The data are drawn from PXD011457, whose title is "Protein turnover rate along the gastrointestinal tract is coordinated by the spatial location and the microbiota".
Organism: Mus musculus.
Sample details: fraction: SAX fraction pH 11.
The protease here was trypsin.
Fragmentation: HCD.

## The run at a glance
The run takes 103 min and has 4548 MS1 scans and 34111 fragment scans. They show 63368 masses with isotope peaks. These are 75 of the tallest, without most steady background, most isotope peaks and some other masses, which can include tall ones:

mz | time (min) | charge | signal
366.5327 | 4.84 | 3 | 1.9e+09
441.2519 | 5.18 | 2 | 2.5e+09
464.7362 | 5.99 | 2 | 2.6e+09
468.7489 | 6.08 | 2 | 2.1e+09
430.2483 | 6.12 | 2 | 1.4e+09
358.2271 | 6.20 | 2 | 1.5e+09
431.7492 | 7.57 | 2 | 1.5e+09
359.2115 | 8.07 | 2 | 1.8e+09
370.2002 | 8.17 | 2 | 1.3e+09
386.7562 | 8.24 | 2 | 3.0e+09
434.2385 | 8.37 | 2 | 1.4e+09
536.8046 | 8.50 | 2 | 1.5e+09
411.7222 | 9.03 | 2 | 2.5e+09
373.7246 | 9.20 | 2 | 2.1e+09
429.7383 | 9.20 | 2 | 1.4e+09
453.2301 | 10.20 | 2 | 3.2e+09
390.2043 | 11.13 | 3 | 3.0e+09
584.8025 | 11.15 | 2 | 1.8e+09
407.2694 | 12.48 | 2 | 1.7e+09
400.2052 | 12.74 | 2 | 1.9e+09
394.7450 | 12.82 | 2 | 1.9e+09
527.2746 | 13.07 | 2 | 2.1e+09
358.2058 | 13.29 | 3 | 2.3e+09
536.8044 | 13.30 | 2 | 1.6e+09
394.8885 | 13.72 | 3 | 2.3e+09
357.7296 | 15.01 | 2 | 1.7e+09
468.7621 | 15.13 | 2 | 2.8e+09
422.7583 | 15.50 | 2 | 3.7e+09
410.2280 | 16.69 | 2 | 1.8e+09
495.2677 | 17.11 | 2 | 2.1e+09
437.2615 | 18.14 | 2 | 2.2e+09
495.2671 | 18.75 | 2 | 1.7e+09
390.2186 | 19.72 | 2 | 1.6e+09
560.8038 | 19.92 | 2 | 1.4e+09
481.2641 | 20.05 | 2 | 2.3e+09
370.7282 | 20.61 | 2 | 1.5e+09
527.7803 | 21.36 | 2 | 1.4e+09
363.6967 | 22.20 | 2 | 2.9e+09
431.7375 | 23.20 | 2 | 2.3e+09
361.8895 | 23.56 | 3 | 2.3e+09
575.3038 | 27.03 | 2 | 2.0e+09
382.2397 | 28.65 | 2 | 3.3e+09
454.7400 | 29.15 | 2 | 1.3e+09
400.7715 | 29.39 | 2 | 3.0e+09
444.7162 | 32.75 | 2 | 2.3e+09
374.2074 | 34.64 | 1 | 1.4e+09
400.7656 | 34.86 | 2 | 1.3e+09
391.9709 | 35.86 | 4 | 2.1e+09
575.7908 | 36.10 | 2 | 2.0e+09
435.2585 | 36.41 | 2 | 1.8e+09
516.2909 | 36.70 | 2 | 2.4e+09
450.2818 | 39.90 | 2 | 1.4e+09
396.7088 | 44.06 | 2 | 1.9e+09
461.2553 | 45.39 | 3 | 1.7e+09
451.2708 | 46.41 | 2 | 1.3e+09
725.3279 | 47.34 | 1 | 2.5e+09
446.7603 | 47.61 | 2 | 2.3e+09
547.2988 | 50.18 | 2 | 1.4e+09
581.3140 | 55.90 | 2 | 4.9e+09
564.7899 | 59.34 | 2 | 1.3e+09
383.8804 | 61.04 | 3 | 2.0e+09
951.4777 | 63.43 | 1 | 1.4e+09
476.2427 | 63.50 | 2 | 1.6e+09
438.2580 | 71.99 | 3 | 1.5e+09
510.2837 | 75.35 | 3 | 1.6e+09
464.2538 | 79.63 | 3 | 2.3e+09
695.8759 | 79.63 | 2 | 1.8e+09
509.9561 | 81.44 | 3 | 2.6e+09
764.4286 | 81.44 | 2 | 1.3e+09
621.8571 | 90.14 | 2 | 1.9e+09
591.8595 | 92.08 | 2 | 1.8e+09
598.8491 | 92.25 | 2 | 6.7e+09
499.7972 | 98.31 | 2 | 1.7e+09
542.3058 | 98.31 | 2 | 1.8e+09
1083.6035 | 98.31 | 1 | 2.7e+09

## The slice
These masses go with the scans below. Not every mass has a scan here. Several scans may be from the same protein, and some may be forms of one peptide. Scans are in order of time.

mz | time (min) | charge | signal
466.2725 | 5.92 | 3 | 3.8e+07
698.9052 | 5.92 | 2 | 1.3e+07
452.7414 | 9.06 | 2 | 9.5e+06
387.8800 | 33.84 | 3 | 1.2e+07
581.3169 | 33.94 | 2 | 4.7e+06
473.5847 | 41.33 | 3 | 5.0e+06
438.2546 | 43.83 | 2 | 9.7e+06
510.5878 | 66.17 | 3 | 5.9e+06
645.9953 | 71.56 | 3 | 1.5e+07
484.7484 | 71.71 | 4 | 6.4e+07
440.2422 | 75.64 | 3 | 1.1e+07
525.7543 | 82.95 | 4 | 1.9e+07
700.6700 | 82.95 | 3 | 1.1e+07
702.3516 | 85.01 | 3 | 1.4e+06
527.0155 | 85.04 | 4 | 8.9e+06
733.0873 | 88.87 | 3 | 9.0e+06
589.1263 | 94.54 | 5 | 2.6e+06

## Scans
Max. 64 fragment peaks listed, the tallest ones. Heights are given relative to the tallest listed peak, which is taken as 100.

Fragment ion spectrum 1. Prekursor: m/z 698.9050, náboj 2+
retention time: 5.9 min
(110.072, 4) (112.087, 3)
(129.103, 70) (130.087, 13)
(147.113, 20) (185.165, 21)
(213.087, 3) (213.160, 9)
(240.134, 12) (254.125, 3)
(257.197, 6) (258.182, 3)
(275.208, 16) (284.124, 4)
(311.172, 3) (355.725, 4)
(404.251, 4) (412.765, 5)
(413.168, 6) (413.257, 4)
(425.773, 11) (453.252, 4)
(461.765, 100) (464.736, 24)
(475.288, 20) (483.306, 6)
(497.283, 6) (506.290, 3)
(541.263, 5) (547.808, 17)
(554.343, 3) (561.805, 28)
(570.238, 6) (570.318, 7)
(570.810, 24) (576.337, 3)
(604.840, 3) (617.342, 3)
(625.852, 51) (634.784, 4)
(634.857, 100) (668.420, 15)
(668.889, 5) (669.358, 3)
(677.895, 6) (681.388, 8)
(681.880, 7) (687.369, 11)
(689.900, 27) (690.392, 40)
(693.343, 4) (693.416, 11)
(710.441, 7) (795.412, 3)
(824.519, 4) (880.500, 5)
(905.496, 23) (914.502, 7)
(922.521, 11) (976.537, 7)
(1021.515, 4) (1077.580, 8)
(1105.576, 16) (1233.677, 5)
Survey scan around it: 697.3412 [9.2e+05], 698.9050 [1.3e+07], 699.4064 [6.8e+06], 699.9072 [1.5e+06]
Explained peaks: 147.113: y1 +K, 275.208: y2 +K, 404.251: y3 +E, 475.288: y4 +A, 687.369: y6 +PD, 914.502: y8 +AR, 213.160: b2 +VL, 483.306: b4 +NR, 554.343: b5 +A, 710.441: b6 +R, 355.725: b6²⁺, 922.521: b8 +PD, 461.765: b8²⁺, 497.283: b9²⁺ +A, 561.805: b10²⁺ +E, 625.852: b11²⁺ +K, 129.103: y1-H2O, 130.087: y1-NH3, 257.197: y2-H2O, 258.182: y2-NH3, 669.358: y6-H2O, 693.416: b6-NH3, 905.496: b8-NH3, 453.252: b8-NH3²⁺, 976.537: b9-NH3, 1105.576: b10-NH3, 1233.677: b11-NH3, 617.342: b11-NH3²⁺, 185.165: a2, 689.900: precursor-H2O²⁺, 690.392: precursor-NH3²⁺, 213.087: int PD, 284.124: int PDA, 413.168: int PDAE, 541.263: int PDAEK, 112.087: immonium R-NH3
Match: VLNRARPDAEKK
Estimated confidence: almost certain, 99%
Source protein: Actin-related protein 2/3 complex subunit 2 (Arpc2, Q9CVB6)

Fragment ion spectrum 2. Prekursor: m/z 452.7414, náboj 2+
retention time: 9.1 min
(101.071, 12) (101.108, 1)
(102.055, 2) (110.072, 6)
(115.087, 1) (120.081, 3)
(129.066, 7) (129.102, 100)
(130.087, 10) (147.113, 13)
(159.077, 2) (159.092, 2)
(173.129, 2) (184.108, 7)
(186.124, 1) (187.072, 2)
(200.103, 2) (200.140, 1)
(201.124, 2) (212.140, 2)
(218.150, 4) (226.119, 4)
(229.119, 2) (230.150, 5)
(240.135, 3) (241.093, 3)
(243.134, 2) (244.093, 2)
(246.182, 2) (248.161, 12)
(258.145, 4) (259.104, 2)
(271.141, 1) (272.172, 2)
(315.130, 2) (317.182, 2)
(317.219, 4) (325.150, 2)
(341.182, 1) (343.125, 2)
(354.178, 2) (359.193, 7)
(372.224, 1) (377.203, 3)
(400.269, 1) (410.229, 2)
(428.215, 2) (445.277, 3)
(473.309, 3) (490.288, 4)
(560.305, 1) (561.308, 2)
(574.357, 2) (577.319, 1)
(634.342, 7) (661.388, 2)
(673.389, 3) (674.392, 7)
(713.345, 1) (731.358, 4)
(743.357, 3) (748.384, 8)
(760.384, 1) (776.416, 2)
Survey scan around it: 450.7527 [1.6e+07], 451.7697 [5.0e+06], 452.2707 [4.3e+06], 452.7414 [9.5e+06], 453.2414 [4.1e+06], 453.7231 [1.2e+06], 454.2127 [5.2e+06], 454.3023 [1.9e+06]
Explained peaks: 147.113: y1 +K, 248.161: y2 +T, 377.203: y3 +E, 490.288: y4 +L, 577.319: y5 +S, 634.342: y6 +G, 748.384: y7 +N, 271.141: b2 +[Carbamidomethyl]-VN, 130.087: y1-NH3, 230.150: y2-H2O, 359.193: y3-H2O, 731.358: y7-NH3, 129.102: a1, 173.129: int SL-CO, 201.124: int SL, 240.135: int GSL-H2O, 241.093: int NGS-H2O, 243.134: int LE, 258.145: int GSL, 259.104: int NGS, 101.108: immonium K, 102.055: immonium E
Match: [Carbamidomethyl]-VNGSLETK
Estimated confidence: highly likely, 90%
Source protein: Non-selective voltage-gated ion channel VDAC1 (Vdac1, Q60932)

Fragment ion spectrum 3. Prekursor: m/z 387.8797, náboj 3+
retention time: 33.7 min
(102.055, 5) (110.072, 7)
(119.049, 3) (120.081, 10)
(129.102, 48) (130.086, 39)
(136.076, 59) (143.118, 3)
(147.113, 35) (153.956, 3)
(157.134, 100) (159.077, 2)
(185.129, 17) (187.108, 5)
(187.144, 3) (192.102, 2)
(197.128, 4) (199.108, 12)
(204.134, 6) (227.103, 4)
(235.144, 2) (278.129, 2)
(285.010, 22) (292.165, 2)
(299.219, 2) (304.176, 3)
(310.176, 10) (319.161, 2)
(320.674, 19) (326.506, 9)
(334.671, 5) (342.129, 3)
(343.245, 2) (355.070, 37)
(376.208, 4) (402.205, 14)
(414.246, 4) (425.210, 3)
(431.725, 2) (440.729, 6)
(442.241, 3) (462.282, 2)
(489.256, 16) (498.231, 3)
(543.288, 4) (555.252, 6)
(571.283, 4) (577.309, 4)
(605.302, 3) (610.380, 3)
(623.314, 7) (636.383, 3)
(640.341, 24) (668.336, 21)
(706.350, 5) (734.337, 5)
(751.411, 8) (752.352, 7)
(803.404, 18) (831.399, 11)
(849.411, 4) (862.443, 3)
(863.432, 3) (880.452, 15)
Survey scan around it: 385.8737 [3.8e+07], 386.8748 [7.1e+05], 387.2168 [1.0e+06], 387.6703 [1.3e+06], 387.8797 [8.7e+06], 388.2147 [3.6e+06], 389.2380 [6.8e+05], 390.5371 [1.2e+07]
Explained peaks: 147.113: y1 +K, 310.176: y2 +Y, 636.383: y5 +RGL, 751.411: y6 +D, 376.208: y6²⁺, 880.452: y7 +E, 440.729: y7²⁺, 489.256: y8²⁺ +P, 326.506: y8³⁺, 185.129: b2 +AL, 129.102: y1-H2O, 130.086: y1-NH3, 292.165: y2-H2O, 862.443: y7-H2O, 863.432: y7-NH3, 431.725: y7-H2O²⁺, 157.134: a2, 199.108: int PE-CO, 227.103: int PE, 342.129: int PED, 442.241: int DRGL, 498.231: int PEDR, 555.252: int PEDRG, 668.336: int PEDRGL, 102.055: immonium E, 136.076: immonium Y
Match: ALPEDRGLYK
Estimated confidence: almost certain, 99%
Source protein: Myosin light chain kinase, smooth muscle (Mylk, Q6PDN3)

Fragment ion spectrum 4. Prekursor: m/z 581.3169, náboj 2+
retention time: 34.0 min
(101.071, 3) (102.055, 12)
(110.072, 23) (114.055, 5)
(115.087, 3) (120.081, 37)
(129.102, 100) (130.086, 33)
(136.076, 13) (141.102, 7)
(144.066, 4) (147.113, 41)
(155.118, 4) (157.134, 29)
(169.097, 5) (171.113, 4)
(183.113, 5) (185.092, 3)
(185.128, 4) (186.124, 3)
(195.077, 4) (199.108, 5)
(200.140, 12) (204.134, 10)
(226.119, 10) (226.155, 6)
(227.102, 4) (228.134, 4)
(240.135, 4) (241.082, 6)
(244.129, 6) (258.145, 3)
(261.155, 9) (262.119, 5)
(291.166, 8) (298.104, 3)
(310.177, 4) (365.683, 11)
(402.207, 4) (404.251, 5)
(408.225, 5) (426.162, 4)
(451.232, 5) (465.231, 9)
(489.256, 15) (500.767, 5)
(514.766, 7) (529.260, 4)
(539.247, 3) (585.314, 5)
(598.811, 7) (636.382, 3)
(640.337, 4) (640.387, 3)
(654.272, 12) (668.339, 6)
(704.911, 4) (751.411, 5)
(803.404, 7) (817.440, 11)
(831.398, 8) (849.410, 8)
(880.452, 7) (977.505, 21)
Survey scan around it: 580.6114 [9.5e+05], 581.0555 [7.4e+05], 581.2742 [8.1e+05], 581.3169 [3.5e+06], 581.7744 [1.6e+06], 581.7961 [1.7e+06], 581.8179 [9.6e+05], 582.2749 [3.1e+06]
The same neutral mass as scan 3, at another charge and at about the same time. The peaks in common include that scan's b2, y1, y2, y5, y6, y7 and y8²⁺.
Explained peaks: 147.113: y1 +K, 310.177: y2 +Y, 636.382: y5 +RGL, 751.411: y6 +D, 880.452: y7 +E, 977.505: y8 +P, 489.256: y8²⁺, 185.128: b2 +AL, 129.102: y1-H2O, 130.086: y1-NH3, 157.134: a2, 668.339: int PEDRGL, 102.055: immonium E, 136.076: immonium Y
Match: ALPEDRGLYK
Estimated confidence: almost certain, 99%
Source protein: Myosin light chain kinase, smooth muscle (Mylk, Q6PDN3)

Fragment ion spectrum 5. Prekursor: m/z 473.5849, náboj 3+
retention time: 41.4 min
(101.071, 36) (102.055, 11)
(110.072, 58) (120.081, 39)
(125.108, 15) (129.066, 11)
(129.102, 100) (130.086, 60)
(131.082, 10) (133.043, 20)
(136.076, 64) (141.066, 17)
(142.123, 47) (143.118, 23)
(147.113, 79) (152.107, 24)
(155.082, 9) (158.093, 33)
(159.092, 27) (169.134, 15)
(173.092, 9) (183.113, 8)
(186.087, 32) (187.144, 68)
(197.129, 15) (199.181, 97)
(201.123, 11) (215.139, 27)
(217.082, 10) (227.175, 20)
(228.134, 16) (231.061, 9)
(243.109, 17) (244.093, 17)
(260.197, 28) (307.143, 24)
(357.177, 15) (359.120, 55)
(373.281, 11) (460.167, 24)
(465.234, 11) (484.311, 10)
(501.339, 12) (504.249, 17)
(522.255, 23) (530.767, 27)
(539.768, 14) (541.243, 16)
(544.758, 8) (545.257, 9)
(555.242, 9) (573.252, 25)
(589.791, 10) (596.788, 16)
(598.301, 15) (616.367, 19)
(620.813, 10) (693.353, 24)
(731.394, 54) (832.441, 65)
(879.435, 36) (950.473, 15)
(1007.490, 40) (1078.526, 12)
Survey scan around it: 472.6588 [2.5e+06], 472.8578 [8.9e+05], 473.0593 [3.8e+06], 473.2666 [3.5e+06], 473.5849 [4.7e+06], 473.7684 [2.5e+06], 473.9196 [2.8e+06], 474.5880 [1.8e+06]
Explained peaks: 147.113: y1 +K, 693.353: y6, 879.435: y7 +W, 950.473: y8 +A, 1007.490: y9 +G, 504.249: y9²⁺, 1078.526: y10 +A, 539.768: y10²⁺, 596.788: y11²⁺ +N, 227.175: b2 +IL, 129.102: y1-H2O, 130.086: y1-NH3, 173.092: y3-H2O²⁺, 530.767: y10-H2O²⁺, 199.181: a2, 243.109: int NAG, 102.055: immonium E, 159.092: immonium W
Match: ILNAGAWSRSSEK
Estimated confidence: almost certain, 99%
Source protein: Cullin-5 (Cul5, Q9D5V5)

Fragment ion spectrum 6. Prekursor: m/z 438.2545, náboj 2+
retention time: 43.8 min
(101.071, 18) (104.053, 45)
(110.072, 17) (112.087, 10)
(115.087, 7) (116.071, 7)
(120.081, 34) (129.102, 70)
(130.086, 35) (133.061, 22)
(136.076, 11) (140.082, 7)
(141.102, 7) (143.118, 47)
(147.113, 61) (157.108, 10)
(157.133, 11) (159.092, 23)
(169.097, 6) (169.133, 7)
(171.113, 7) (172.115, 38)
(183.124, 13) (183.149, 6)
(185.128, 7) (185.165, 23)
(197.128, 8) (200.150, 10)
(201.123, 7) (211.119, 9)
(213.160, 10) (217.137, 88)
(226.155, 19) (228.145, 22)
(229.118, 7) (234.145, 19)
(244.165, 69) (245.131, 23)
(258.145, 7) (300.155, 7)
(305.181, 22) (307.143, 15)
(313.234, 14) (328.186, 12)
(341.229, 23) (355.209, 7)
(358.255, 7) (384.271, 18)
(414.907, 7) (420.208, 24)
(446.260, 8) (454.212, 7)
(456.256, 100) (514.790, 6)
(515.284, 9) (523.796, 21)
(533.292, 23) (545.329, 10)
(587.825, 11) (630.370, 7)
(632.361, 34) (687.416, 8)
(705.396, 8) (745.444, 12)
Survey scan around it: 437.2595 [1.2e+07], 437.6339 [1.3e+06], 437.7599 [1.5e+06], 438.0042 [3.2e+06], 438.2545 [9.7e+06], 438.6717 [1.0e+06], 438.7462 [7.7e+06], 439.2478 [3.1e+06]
Explained peaks: 147.113: y1 +K, 705.396: y6, 171.113: b2 +GI, 129.102: y1-H2O, 130.086: y1-NH3, 143.118: a2, 104.053: immonium M
Match: GIMLNTVK
Estimated confidence: more likely than not, 80%
Source protein: Biorientation of chromosomes in cell division protein 1-like 1 (Bod1l, E9Q6J5), if the peptide is right

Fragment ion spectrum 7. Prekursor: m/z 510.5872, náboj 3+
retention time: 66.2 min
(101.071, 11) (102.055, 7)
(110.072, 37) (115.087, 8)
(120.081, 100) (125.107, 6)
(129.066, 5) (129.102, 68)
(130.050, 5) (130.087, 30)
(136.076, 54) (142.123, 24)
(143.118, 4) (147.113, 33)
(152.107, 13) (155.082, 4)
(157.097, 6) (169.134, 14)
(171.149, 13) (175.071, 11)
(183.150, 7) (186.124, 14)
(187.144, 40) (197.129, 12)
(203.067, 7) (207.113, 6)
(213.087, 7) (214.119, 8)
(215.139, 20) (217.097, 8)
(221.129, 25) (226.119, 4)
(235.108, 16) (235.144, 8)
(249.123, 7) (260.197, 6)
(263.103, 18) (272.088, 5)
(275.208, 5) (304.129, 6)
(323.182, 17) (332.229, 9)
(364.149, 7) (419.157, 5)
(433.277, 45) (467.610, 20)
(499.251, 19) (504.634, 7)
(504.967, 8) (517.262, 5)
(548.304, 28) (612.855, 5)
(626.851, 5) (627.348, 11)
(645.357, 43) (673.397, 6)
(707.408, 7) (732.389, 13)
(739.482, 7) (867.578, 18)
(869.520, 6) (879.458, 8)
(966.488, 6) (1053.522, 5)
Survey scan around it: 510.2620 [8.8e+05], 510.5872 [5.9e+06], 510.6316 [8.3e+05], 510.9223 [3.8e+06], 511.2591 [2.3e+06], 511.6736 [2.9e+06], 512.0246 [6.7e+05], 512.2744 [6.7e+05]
Explained peaks: 147.113: y1 +K, 275.208: y2 +K, 332.229: y3 +G, 433.277: y4 +T, 548.304: y5 +N[Deamidated], 645.357: y6 +P, 323.182: y6²⁺, 732.389: y7 +S, 879.458: y8 +F, 966.488: y9 +S, 1053.522: y10 +S, 215.139: b2 +LT, 129.102: y1-H2O, 130.087: y1-NH3, 627.348: y6-H2O, 197.129: b2-H2O, 187.144: a2, 175.071: int SS, 186.124: int GK, 203.067: int DS, 207.113: int SF-CO, 213.087: int PN[Deamidated], 217.097: int SF-H2O, 221.129: int TF-CO, 235.108: int SF, 249.123: int TF, 263.103: int FD, 364.149: int TFD, 499.251: int PN[Deamidated]TGK, 120.081: immonium F
Match: LTFDSSFSPN[Deamidated]TGKK
Estimated confidence: almost certain, 99%
Source protein: Non-selective voltage-gated ion channel VDAC1 (Vdac1, Q60932)

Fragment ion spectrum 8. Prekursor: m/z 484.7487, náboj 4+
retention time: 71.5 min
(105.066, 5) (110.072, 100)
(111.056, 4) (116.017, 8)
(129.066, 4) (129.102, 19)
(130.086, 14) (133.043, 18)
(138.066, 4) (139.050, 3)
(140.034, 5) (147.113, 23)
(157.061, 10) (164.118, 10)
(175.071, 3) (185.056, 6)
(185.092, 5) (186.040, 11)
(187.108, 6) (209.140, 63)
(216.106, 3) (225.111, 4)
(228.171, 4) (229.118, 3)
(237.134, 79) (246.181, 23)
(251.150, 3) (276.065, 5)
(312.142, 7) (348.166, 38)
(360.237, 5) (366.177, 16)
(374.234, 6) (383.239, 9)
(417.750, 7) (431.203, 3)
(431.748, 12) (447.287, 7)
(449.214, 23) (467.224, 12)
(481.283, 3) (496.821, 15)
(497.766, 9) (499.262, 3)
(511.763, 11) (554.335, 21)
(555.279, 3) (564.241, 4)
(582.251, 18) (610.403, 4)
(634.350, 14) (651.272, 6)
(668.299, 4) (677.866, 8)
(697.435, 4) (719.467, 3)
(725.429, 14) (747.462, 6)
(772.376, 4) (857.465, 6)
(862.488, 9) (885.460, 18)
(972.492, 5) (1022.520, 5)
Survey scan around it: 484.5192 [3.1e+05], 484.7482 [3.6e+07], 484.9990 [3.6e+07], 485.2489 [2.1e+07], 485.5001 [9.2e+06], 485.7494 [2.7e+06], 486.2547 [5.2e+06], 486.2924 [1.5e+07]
Explained peaks: 147.113: y1 +K, 246.181: y2 +V, 383.239: y3 +H, 447.287: y7²⁺, 496.821: y8²⁺ +V, 554.335: y9²⁺ +D, 634.350: y10²⁺ +C[Carbamidomethyl], 677.866: y11²⁺ +S, 237.134: b2 +HV, 366.177: b3 +E, 467.224: b4 +T, 668.299: b6 +NS, 129.102: y1-H2O, 130.086: y1-NH3, 228.171: y2-H2O, 348.166: b3-H2O, 449.214: b4-H2O, 225.111: b4-H2O²⁺, 564.241: b5-NH3, 651.272: b6-NH3, 209.140: a2, 229.118: int VE, 251.150: int LH, 276.065: int C[Carbamidomethyl]D, 499.262: int DVQR, 110.072: immonium H, 133.043: immonium C(cam)
Match: HVETNSC[Carbamidomethyl]DVQRLLHVK isolated at M+1
Estimated confidence: highly likely, 90%
Source protein: Villin-1 (Vil1, Q62468)

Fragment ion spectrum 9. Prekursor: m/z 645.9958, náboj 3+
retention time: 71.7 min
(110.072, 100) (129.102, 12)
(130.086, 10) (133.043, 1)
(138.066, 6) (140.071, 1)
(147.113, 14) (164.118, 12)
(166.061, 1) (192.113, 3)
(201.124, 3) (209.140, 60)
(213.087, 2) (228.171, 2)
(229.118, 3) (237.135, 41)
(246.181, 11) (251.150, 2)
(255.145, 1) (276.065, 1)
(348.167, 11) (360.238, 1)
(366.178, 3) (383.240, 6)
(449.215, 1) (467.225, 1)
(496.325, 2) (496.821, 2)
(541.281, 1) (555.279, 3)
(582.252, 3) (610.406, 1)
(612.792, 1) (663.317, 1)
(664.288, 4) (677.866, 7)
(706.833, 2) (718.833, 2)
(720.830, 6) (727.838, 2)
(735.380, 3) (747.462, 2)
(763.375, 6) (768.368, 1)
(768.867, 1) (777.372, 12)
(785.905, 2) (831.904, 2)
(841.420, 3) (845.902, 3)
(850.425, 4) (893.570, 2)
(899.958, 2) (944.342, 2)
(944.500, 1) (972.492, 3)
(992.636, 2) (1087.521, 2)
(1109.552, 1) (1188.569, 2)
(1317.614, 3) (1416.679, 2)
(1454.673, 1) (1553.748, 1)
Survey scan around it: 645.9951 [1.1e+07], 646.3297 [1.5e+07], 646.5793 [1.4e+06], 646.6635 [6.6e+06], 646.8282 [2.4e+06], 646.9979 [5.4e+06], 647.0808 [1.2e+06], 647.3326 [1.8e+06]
Explained peaks: 147.113: y1 +K, 246.181: y2 +V, 383.240: y3 +H, 496.325: y4 +L, 893.570: y7 +QRL, 992.636: y8 +V, 496.821: y8²⁺, 677.866: y11²⁺ +SC[Carbamidomethyl]D, 237.135: b2 +HV, 366.178: b3 +E, 467.225: b4 +T, 129.102: y1-H2O, 130.086: y1-NH3, 228.171: y2-H2O, 841.420: y14-NH3²⁺, 348.167: b3-H2O, 449.215: b4-H2O, 768.368: b13-NH3²⁺, 209.140: a2, 201.124: int VE-CO, 229.118: int VE, 251.150: int LH, 276.065: int C[Carbamidomethyl]D, 110.072: immonium H, 133.043: immonium C(cam), 768.867: b13-NH3²⁺ isotope
Match: HVETNSC[Carbamidomethyl]DVQRLLHVK isolated at M+1
Estimated confidence: highly likely, 90%
Source protein: Villin-1 (Vil1, Q62468)

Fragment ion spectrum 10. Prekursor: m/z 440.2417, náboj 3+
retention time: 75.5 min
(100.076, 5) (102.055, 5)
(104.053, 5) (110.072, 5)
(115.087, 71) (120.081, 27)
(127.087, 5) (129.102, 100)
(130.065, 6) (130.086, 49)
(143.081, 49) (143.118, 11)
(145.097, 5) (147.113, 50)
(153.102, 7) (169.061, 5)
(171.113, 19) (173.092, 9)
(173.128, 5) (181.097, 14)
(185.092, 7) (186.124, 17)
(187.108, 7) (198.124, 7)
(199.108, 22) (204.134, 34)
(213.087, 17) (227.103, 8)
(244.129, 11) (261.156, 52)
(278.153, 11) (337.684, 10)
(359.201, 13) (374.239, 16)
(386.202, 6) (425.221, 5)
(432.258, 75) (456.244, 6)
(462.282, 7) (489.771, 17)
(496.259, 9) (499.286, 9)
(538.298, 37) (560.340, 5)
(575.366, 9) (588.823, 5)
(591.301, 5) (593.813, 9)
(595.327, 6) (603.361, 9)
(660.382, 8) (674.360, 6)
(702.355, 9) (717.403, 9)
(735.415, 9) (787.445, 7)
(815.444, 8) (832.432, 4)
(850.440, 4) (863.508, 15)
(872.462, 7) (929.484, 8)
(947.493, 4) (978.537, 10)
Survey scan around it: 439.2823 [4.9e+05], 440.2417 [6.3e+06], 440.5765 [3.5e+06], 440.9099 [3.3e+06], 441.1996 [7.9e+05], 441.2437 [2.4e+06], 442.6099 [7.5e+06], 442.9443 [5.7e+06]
Explained peaks: 147.113: y1 +K, 204.134: y2 +G, 261.156: y3 +G, 374.239: y4 +L, 560.340: y6 +SV, 863.508: y8 +FR, 432.258: y8²⁺, 978.537: y9 +D, 489.771: y9²⁺, 538.298: y10²⁺ +P, 359.201: y10³⁺, 588.823: y11²⁺ +T, 143.081: b2 +AA, 244.129: b3 +T, 129.102: y1-H2O, 130.086: y1-NH3, 186.124: y2-H2O, 187.108: y2-NH3, 115.087: a2, 143.118: int LG-CO, 145.097: int AT-CO, 171.113: int LG, 173.092: int AT, 181.097: int TP-H2O, 185.092: int PD-CO, 199.108: int TP, 213.087: int PD, 702.355: int PDFRSV, 120.081: immonium F
Match: AATPDFRSVLGGK
Estimated confidence: almost certain, 99%
Source protein: Myosin light chain kinase, smooth muscle (Mylk, Q6PDN3)

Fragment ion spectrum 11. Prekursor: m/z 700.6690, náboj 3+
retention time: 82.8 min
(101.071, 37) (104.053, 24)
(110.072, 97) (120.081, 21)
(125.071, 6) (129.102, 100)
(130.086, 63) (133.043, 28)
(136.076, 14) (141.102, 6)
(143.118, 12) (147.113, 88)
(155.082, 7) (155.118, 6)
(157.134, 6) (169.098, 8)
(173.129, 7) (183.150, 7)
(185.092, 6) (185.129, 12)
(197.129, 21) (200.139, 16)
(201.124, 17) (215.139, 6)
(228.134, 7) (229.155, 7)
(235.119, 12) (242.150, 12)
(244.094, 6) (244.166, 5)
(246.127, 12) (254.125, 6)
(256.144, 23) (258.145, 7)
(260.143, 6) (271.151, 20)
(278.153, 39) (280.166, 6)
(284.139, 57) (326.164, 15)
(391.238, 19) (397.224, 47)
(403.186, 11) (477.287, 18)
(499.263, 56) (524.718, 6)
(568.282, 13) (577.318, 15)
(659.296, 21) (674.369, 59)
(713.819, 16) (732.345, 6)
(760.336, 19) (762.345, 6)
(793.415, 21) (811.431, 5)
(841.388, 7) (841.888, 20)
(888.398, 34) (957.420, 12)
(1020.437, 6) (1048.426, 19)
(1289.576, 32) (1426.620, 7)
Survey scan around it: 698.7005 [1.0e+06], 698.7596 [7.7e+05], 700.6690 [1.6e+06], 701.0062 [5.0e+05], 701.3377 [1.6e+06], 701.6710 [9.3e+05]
Explained peaks: 147.113: y1 +K, 278.153: y2 +M, 391.238: y3 +L, 577.318: y4 +W, 674.369: y5 +P, 811.431: y6 +H, 271.151: b2 +NR, 499.263: b4 +LD, 659.296: b5 +C[Carbamidomethyl], 760.336: b6 +T, 888.398: b7 +Q, 1048.426: b8 +C[Carbamidomethyl], 524.718: b8²⁺, 1289.576: b10 +LQ, 1426.620: b11 +H, 713.819: b11²⁺, 762.345: b12²⁺ +P, 129.102: y1-H2O, 130.086: y1-NH3, 260.143: y2-H2O, 254.125: b2-NH3, 732.345: a6, 1020.437: a8, 235.119: int HP, 242.150: int LQ, 256.144: int PW-CO, 284.139: int PW, 397.224: int PWL, 101.071: immonium Q, 104.053: immonium M, 110.072: immonium H, 133.043: immonium C(cam)
Match: NRLDC[Carbamidomethyl]TQC[Carbamidomethyl]LQHPWLMK
Estimated confidence: almost certain, 99%
Source protein: Myosin light chain kinase, smooth muscle (Mylk, Q6PDN3)

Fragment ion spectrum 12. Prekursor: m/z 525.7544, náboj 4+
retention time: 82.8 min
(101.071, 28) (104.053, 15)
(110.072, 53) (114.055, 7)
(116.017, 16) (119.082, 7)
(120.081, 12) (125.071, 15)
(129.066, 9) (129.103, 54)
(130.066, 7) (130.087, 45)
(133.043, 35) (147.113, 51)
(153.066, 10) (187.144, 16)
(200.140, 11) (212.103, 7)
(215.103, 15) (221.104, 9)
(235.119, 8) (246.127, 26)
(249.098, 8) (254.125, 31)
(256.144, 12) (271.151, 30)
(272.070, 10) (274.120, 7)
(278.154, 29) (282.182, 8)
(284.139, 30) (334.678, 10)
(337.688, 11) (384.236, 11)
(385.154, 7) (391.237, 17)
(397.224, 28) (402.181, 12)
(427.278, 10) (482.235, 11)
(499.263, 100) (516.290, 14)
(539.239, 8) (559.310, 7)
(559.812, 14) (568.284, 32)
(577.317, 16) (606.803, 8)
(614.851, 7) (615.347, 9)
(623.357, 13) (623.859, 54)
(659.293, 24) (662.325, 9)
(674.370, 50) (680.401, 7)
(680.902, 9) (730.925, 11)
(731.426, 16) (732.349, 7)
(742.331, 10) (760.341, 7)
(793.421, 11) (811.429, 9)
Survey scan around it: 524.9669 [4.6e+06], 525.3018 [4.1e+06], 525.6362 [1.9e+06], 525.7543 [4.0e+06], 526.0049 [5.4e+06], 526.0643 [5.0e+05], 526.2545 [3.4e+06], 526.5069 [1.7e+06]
The same neutral mass as scan 11, at another charge and at about the same time. Recurring here: that scan's b5, b6, y1, y2, y3, y4, y5 and y6.
Explained peaks: 147.113: y1 +K, 278.154: y2 +M, 391.237: y3 +L, 577.317: y4 +W, 674.370: y5 +P, 337.688: y5²⁺, 811.429: y6 +H, 606.803: y9²⁺ +C[Carbamidomethyl]LQ, 271.151: b2 +NR, 384.236: b3 +L, 499.263: b4 +D, 659.293: b5 +C[Carbamidomethyl], 760.341: b6 +T, 129.103: y1-H2O, 130.087: y1-NH3, 559.310: y4-H2O, 662.325: y10-NH3²⁺, 254.125: b2-NH3, 482.235: b4-NH3, 742.331: b6-H2O, 732.349: a6, 235.119: int HP, 246.127: int C[Carbamidomethyl]L-CO, 256.144: int PW-CO, 274.120: int C[Carbamidomethyl]L, 284.139: int PW, 397.224: int PWL, 402.181: int QC[Carbamidomethyl]L, 539.239: int C[Carbamidomethyl]LQH, 101.071: immonium Q, 104.053: immonium M, 110.072: immonium H, 133.043: immonium C(cam)
Match: NRLDC[Carbamidomethyl]TQC[Carbamidomethyl]LQHPWLMK
Estimated confidence: almost certain, 99%
Source protein: Myosin light chain kinase, smooth muscle (Mylk, Q6PDN3)

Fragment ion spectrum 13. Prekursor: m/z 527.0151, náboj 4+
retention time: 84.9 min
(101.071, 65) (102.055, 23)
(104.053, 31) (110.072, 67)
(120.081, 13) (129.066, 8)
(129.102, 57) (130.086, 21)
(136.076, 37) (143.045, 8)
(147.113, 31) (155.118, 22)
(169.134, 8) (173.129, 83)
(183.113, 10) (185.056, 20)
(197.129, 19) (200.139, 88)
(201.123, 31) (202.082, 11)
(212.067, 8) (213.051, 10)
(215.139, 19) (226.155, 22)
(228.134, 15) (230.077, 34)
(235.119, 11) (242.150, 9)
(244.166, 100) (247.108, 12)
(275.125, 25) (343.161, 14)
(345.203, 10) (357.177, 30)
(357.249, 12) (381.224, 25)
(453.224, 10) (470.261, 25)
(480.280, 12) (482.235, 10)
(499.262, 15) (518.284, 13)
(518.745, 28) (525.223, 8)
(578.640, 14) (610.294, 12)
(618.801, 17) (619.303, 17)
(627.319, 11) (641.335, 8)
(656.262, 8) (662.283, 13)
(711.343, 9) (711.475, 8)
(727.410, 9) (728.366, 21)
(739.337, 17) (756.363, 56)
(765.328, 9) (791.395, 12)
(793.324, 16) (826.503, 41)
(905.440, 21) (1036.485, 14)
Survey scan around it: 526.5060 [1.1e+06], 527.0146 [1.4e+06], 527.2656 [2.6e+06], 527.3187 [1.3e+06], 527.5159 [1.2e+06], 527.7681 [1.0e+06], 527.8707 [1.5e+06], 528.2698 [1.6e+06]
Explained peaks: 147.113: y1 +K, 244.166: y2 +P, 381.224: y3 +H, 518.284: y4 +H, 791.395: y6 +C[Carbamidomethyl]L, 905.440: y7 +N, 453.224: y7²⁺, 1036.485: y8 +M, 518.745: y8²⁺, 618.801: y10²⁺ +SI, 230.077: b2 +DN, 343.161: b3 +I, 499.262: b4 +R, 627.319: b5 +Q, 756.363: b6 +E, 129.102: y1-H2O, 130.086: y1-NH3, 226.155: y2-H2O, 212.067: b2-H2O, 213.051: b2-NH3, 482.235: b4-NH3, 610.294: b5-NH3, 739.337: b6-NH3, 202.082: a2, 728.366: a6, 173.129: int IS-CO, 183.113: int IS-H2O, 200.139: int NI-CO, 201.123: int IS, 228.134: int NI, 235.119: int HP, 275.125: int HH, 525.223: int NC[Carbamidomethyl]LH, 101.071: immonium Q, 102.055: immonium E, 104.053: immonium M, 110.072: immonium H, 619.303: y10²⁺ isotope
Match: DNIRQEISIMNC[Carbamidomethyl]LHHPK
Estimated confidence: almost certain, 99%
Source protein: Myosin light chain kinase, smooth muscle (Mylk, Q6PDN3)

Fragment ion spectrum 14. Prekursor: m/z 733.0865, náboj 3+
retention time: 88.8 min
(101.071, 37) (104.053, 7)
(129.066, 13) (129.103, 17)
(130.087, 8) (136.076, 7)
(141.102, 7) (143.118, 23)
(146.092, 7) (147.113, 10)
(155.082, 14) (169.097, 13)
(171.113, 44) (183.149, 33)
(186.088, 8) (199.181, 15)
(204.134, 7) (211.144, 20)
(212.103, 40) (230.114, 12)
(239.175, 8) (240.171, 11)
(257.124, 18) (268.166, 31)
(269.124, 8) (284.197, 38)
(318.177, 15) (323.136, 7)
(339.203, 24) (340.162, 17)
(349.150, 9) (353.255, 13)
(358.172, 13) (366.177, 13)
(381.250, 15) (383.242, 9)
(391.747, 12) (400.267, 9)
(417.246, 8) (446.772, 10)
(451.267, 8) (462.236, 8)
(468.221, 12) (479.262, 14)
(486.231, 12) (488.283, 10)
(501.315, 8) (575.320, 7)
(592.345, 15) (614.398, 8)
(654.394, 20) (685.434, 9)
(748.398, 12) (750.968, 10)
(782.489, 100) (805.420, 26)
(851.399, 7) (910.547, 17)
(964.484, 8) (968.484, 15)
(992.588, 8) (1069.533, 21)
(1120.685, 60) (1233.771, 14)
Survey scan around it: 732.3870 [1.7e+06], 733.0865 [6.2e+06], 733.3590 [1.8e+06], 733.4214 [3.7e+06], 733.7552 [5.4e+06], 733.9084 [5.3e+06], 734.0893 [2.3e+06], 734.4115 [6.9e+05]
Explained peaks: 147.113: y1 +K, 400.267: y3 +PR, 501.315: y4 +T, 614.398: y5 +L, 685.434: y6 +A, 782.489: y7 +P, 391.747: y7²⁺, 910.547: y8 +Q, 1120.685: y10 +PI, 1233.771: y11 +L, 750.968: y14²⁺ +PGI, 129.066: b2 +AG, 257.124: b3 +Q, 358.172: b4 +T, 486.231: b5 +Q, 851.399: b9, 964.484: b10 +I, 129.103: y1-H2O, 130.087: y1-NH3, 383.242: y3-NH3, 446.772: y8-H2O²⁺, 340.162: b4-H2O, 468.221: b5-H2O, 101.071: a2, 268.166: int PGI, 269.124: int NPG, 284.197: int GIL, 339.203: int PIQ, 366.177: int PNPG, 381.250: int PGIL, 479.262: int PNPGI, 592.345: int PNPGIL
Match: AGQTQPNPGILPIQPALTPRK
Estimated confidence: almost certain, 99%
Source protein: AP2-associated protein kinase 1 (Aak1, Q3UHJ0)

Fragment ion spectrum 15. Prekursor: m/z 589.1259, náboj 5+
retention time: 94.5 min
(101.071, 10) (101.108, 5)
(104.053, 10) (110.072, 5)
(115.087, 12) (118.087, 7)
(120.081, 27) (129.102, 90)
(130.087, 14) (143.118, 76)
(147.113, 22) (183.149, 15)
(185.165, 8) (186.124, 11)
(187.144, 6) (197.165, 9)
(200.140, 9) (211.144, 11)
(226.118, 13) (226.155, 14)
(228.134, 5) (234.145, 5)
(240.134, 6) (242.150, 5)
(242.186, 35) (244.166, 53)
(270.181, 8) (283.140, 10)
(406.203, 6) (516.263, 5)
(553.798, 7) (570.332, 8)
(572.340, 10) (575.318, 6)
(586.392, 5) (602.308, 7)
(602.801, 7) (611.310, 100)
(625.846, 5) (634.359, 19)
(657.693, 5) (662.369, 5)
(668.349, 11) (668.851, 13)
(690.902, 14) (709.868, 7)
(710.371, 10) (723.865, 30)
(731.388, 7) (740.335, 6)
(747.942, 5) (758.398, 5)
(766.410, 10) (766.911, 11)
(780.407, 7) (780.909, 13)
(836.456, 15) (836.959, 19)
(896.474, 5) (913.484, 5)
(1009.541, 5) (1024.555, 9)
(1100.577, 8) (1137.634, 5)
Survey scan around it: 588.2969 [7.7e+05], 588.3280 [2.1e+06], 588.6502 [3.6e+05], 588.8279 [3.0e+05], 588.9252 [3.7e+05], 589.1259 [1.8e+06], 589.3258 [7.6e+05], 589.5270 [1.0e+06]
Explained peaks: 147.113: y1 +K, 244.166: y2 +P, 586.392: y5 +TLK, 570.332: y10²⁺, 634.359: y11²⁺ +Q, 690.902: y12²⁺ +L, 228.134: b2 +NI, 553.798: b9²⁺, 611.310: b10²⁺ +D, 723.865: b12²⁺ +PQ, 780.407: b13²⁺ +L, 129.102: y1-H2O, 130.087: y1-NH3, 226.155: y2-H2O, 625.846: y11-NH3²⁺, 602.308: b10-H2O²⁺, 602.801: b10-NH3²⁺, 200.140: a2, 101.071: immonium Q, 101.108: immonium K, 780.909: b13²⁺ isotope
Match: NIRGPRPWEDPQLLQGRNPETLKPK isolated at M+2
Estimated confidence: highly likely, 90%
Source protein: Cytochrome c oxidase assembly protein COX16 homolog, mitochondrial (S2bpcox16, E9PVN6)

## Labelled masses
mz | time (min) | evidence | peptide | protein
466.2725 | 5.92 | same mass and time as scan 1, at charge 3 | VLNRARPDAEKK | Arpc2
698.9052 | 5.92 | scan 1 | VLNRARPDAEKK | Arpc2
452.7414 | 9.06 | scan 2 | [Carbamidomethyl]-VNGSLETK | Vdac1
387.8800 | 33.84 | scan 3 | ALPEDRGLYK | Mylk
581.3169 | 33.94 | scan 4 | ALPEDRGLYK | Mylk
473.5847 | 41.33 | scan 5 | ILNAGAWSRSSEK | Cul5
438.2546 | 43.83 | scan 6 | GIMLNTVK (uncertain) | Bod1l, if the peptide is right
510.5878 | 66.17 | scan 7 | LTFDSSFSPN[Deamidated]TGKK | Vdac1
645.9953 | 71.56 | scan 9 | HVETNSC[Carbamidomethyl]DVQRLLHVK isolated at M+1 | Vil1
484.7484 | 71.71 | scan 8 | HVETNSC[Carbamidomethyl]DVQRLLHVK isolated at M+1 | Vil1
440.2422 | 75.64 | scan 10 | AATPDFRSVLGGK | Mylk
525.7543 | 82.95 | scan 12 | NRLDC[Carbamidomethyl]TQC[Carbamidomethyl]LQHPWLMK | Mylk
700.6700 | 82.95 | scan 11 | NRLDC[Carbamidomethyl]TQC[Carbamidomethyl]LQHPWLMK | Mylk
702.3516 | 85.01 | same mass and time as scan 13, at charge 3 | DNIRQEISIMNC[Carbamidomethyl]LHHPK | Mylk
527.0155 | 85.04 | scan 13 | DNIRQEISIMNC[Carbamidomethyl]LHHPK | Mylk
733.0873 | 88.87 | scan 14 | AGQTQPNPGILPIQPALTPRK | Aak1
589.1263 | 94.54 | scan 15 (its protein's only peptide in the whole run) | NIRGPRPWEDPQLLQGRNPETLKPK isolated at M+2 | S2bpcox16 (rests on one peptide)

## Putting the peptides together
- Scans 2 and 7: 2 peptides of Non-selective voltage-gated ion channel VDAC1 (Vdac1, Q60932). These scans cover residues 67-74 and 110-123 of its 296 residues.
- Scans 3, 4, 10, 11, 12 and 13: 4 peptides of Myosin light chain kinase, smooth muscle (Mylk, Q6PDN3). These scans cover residues 963-975, 1182-1191, 1526-1542 and 1728-1743 of its 1941 residues.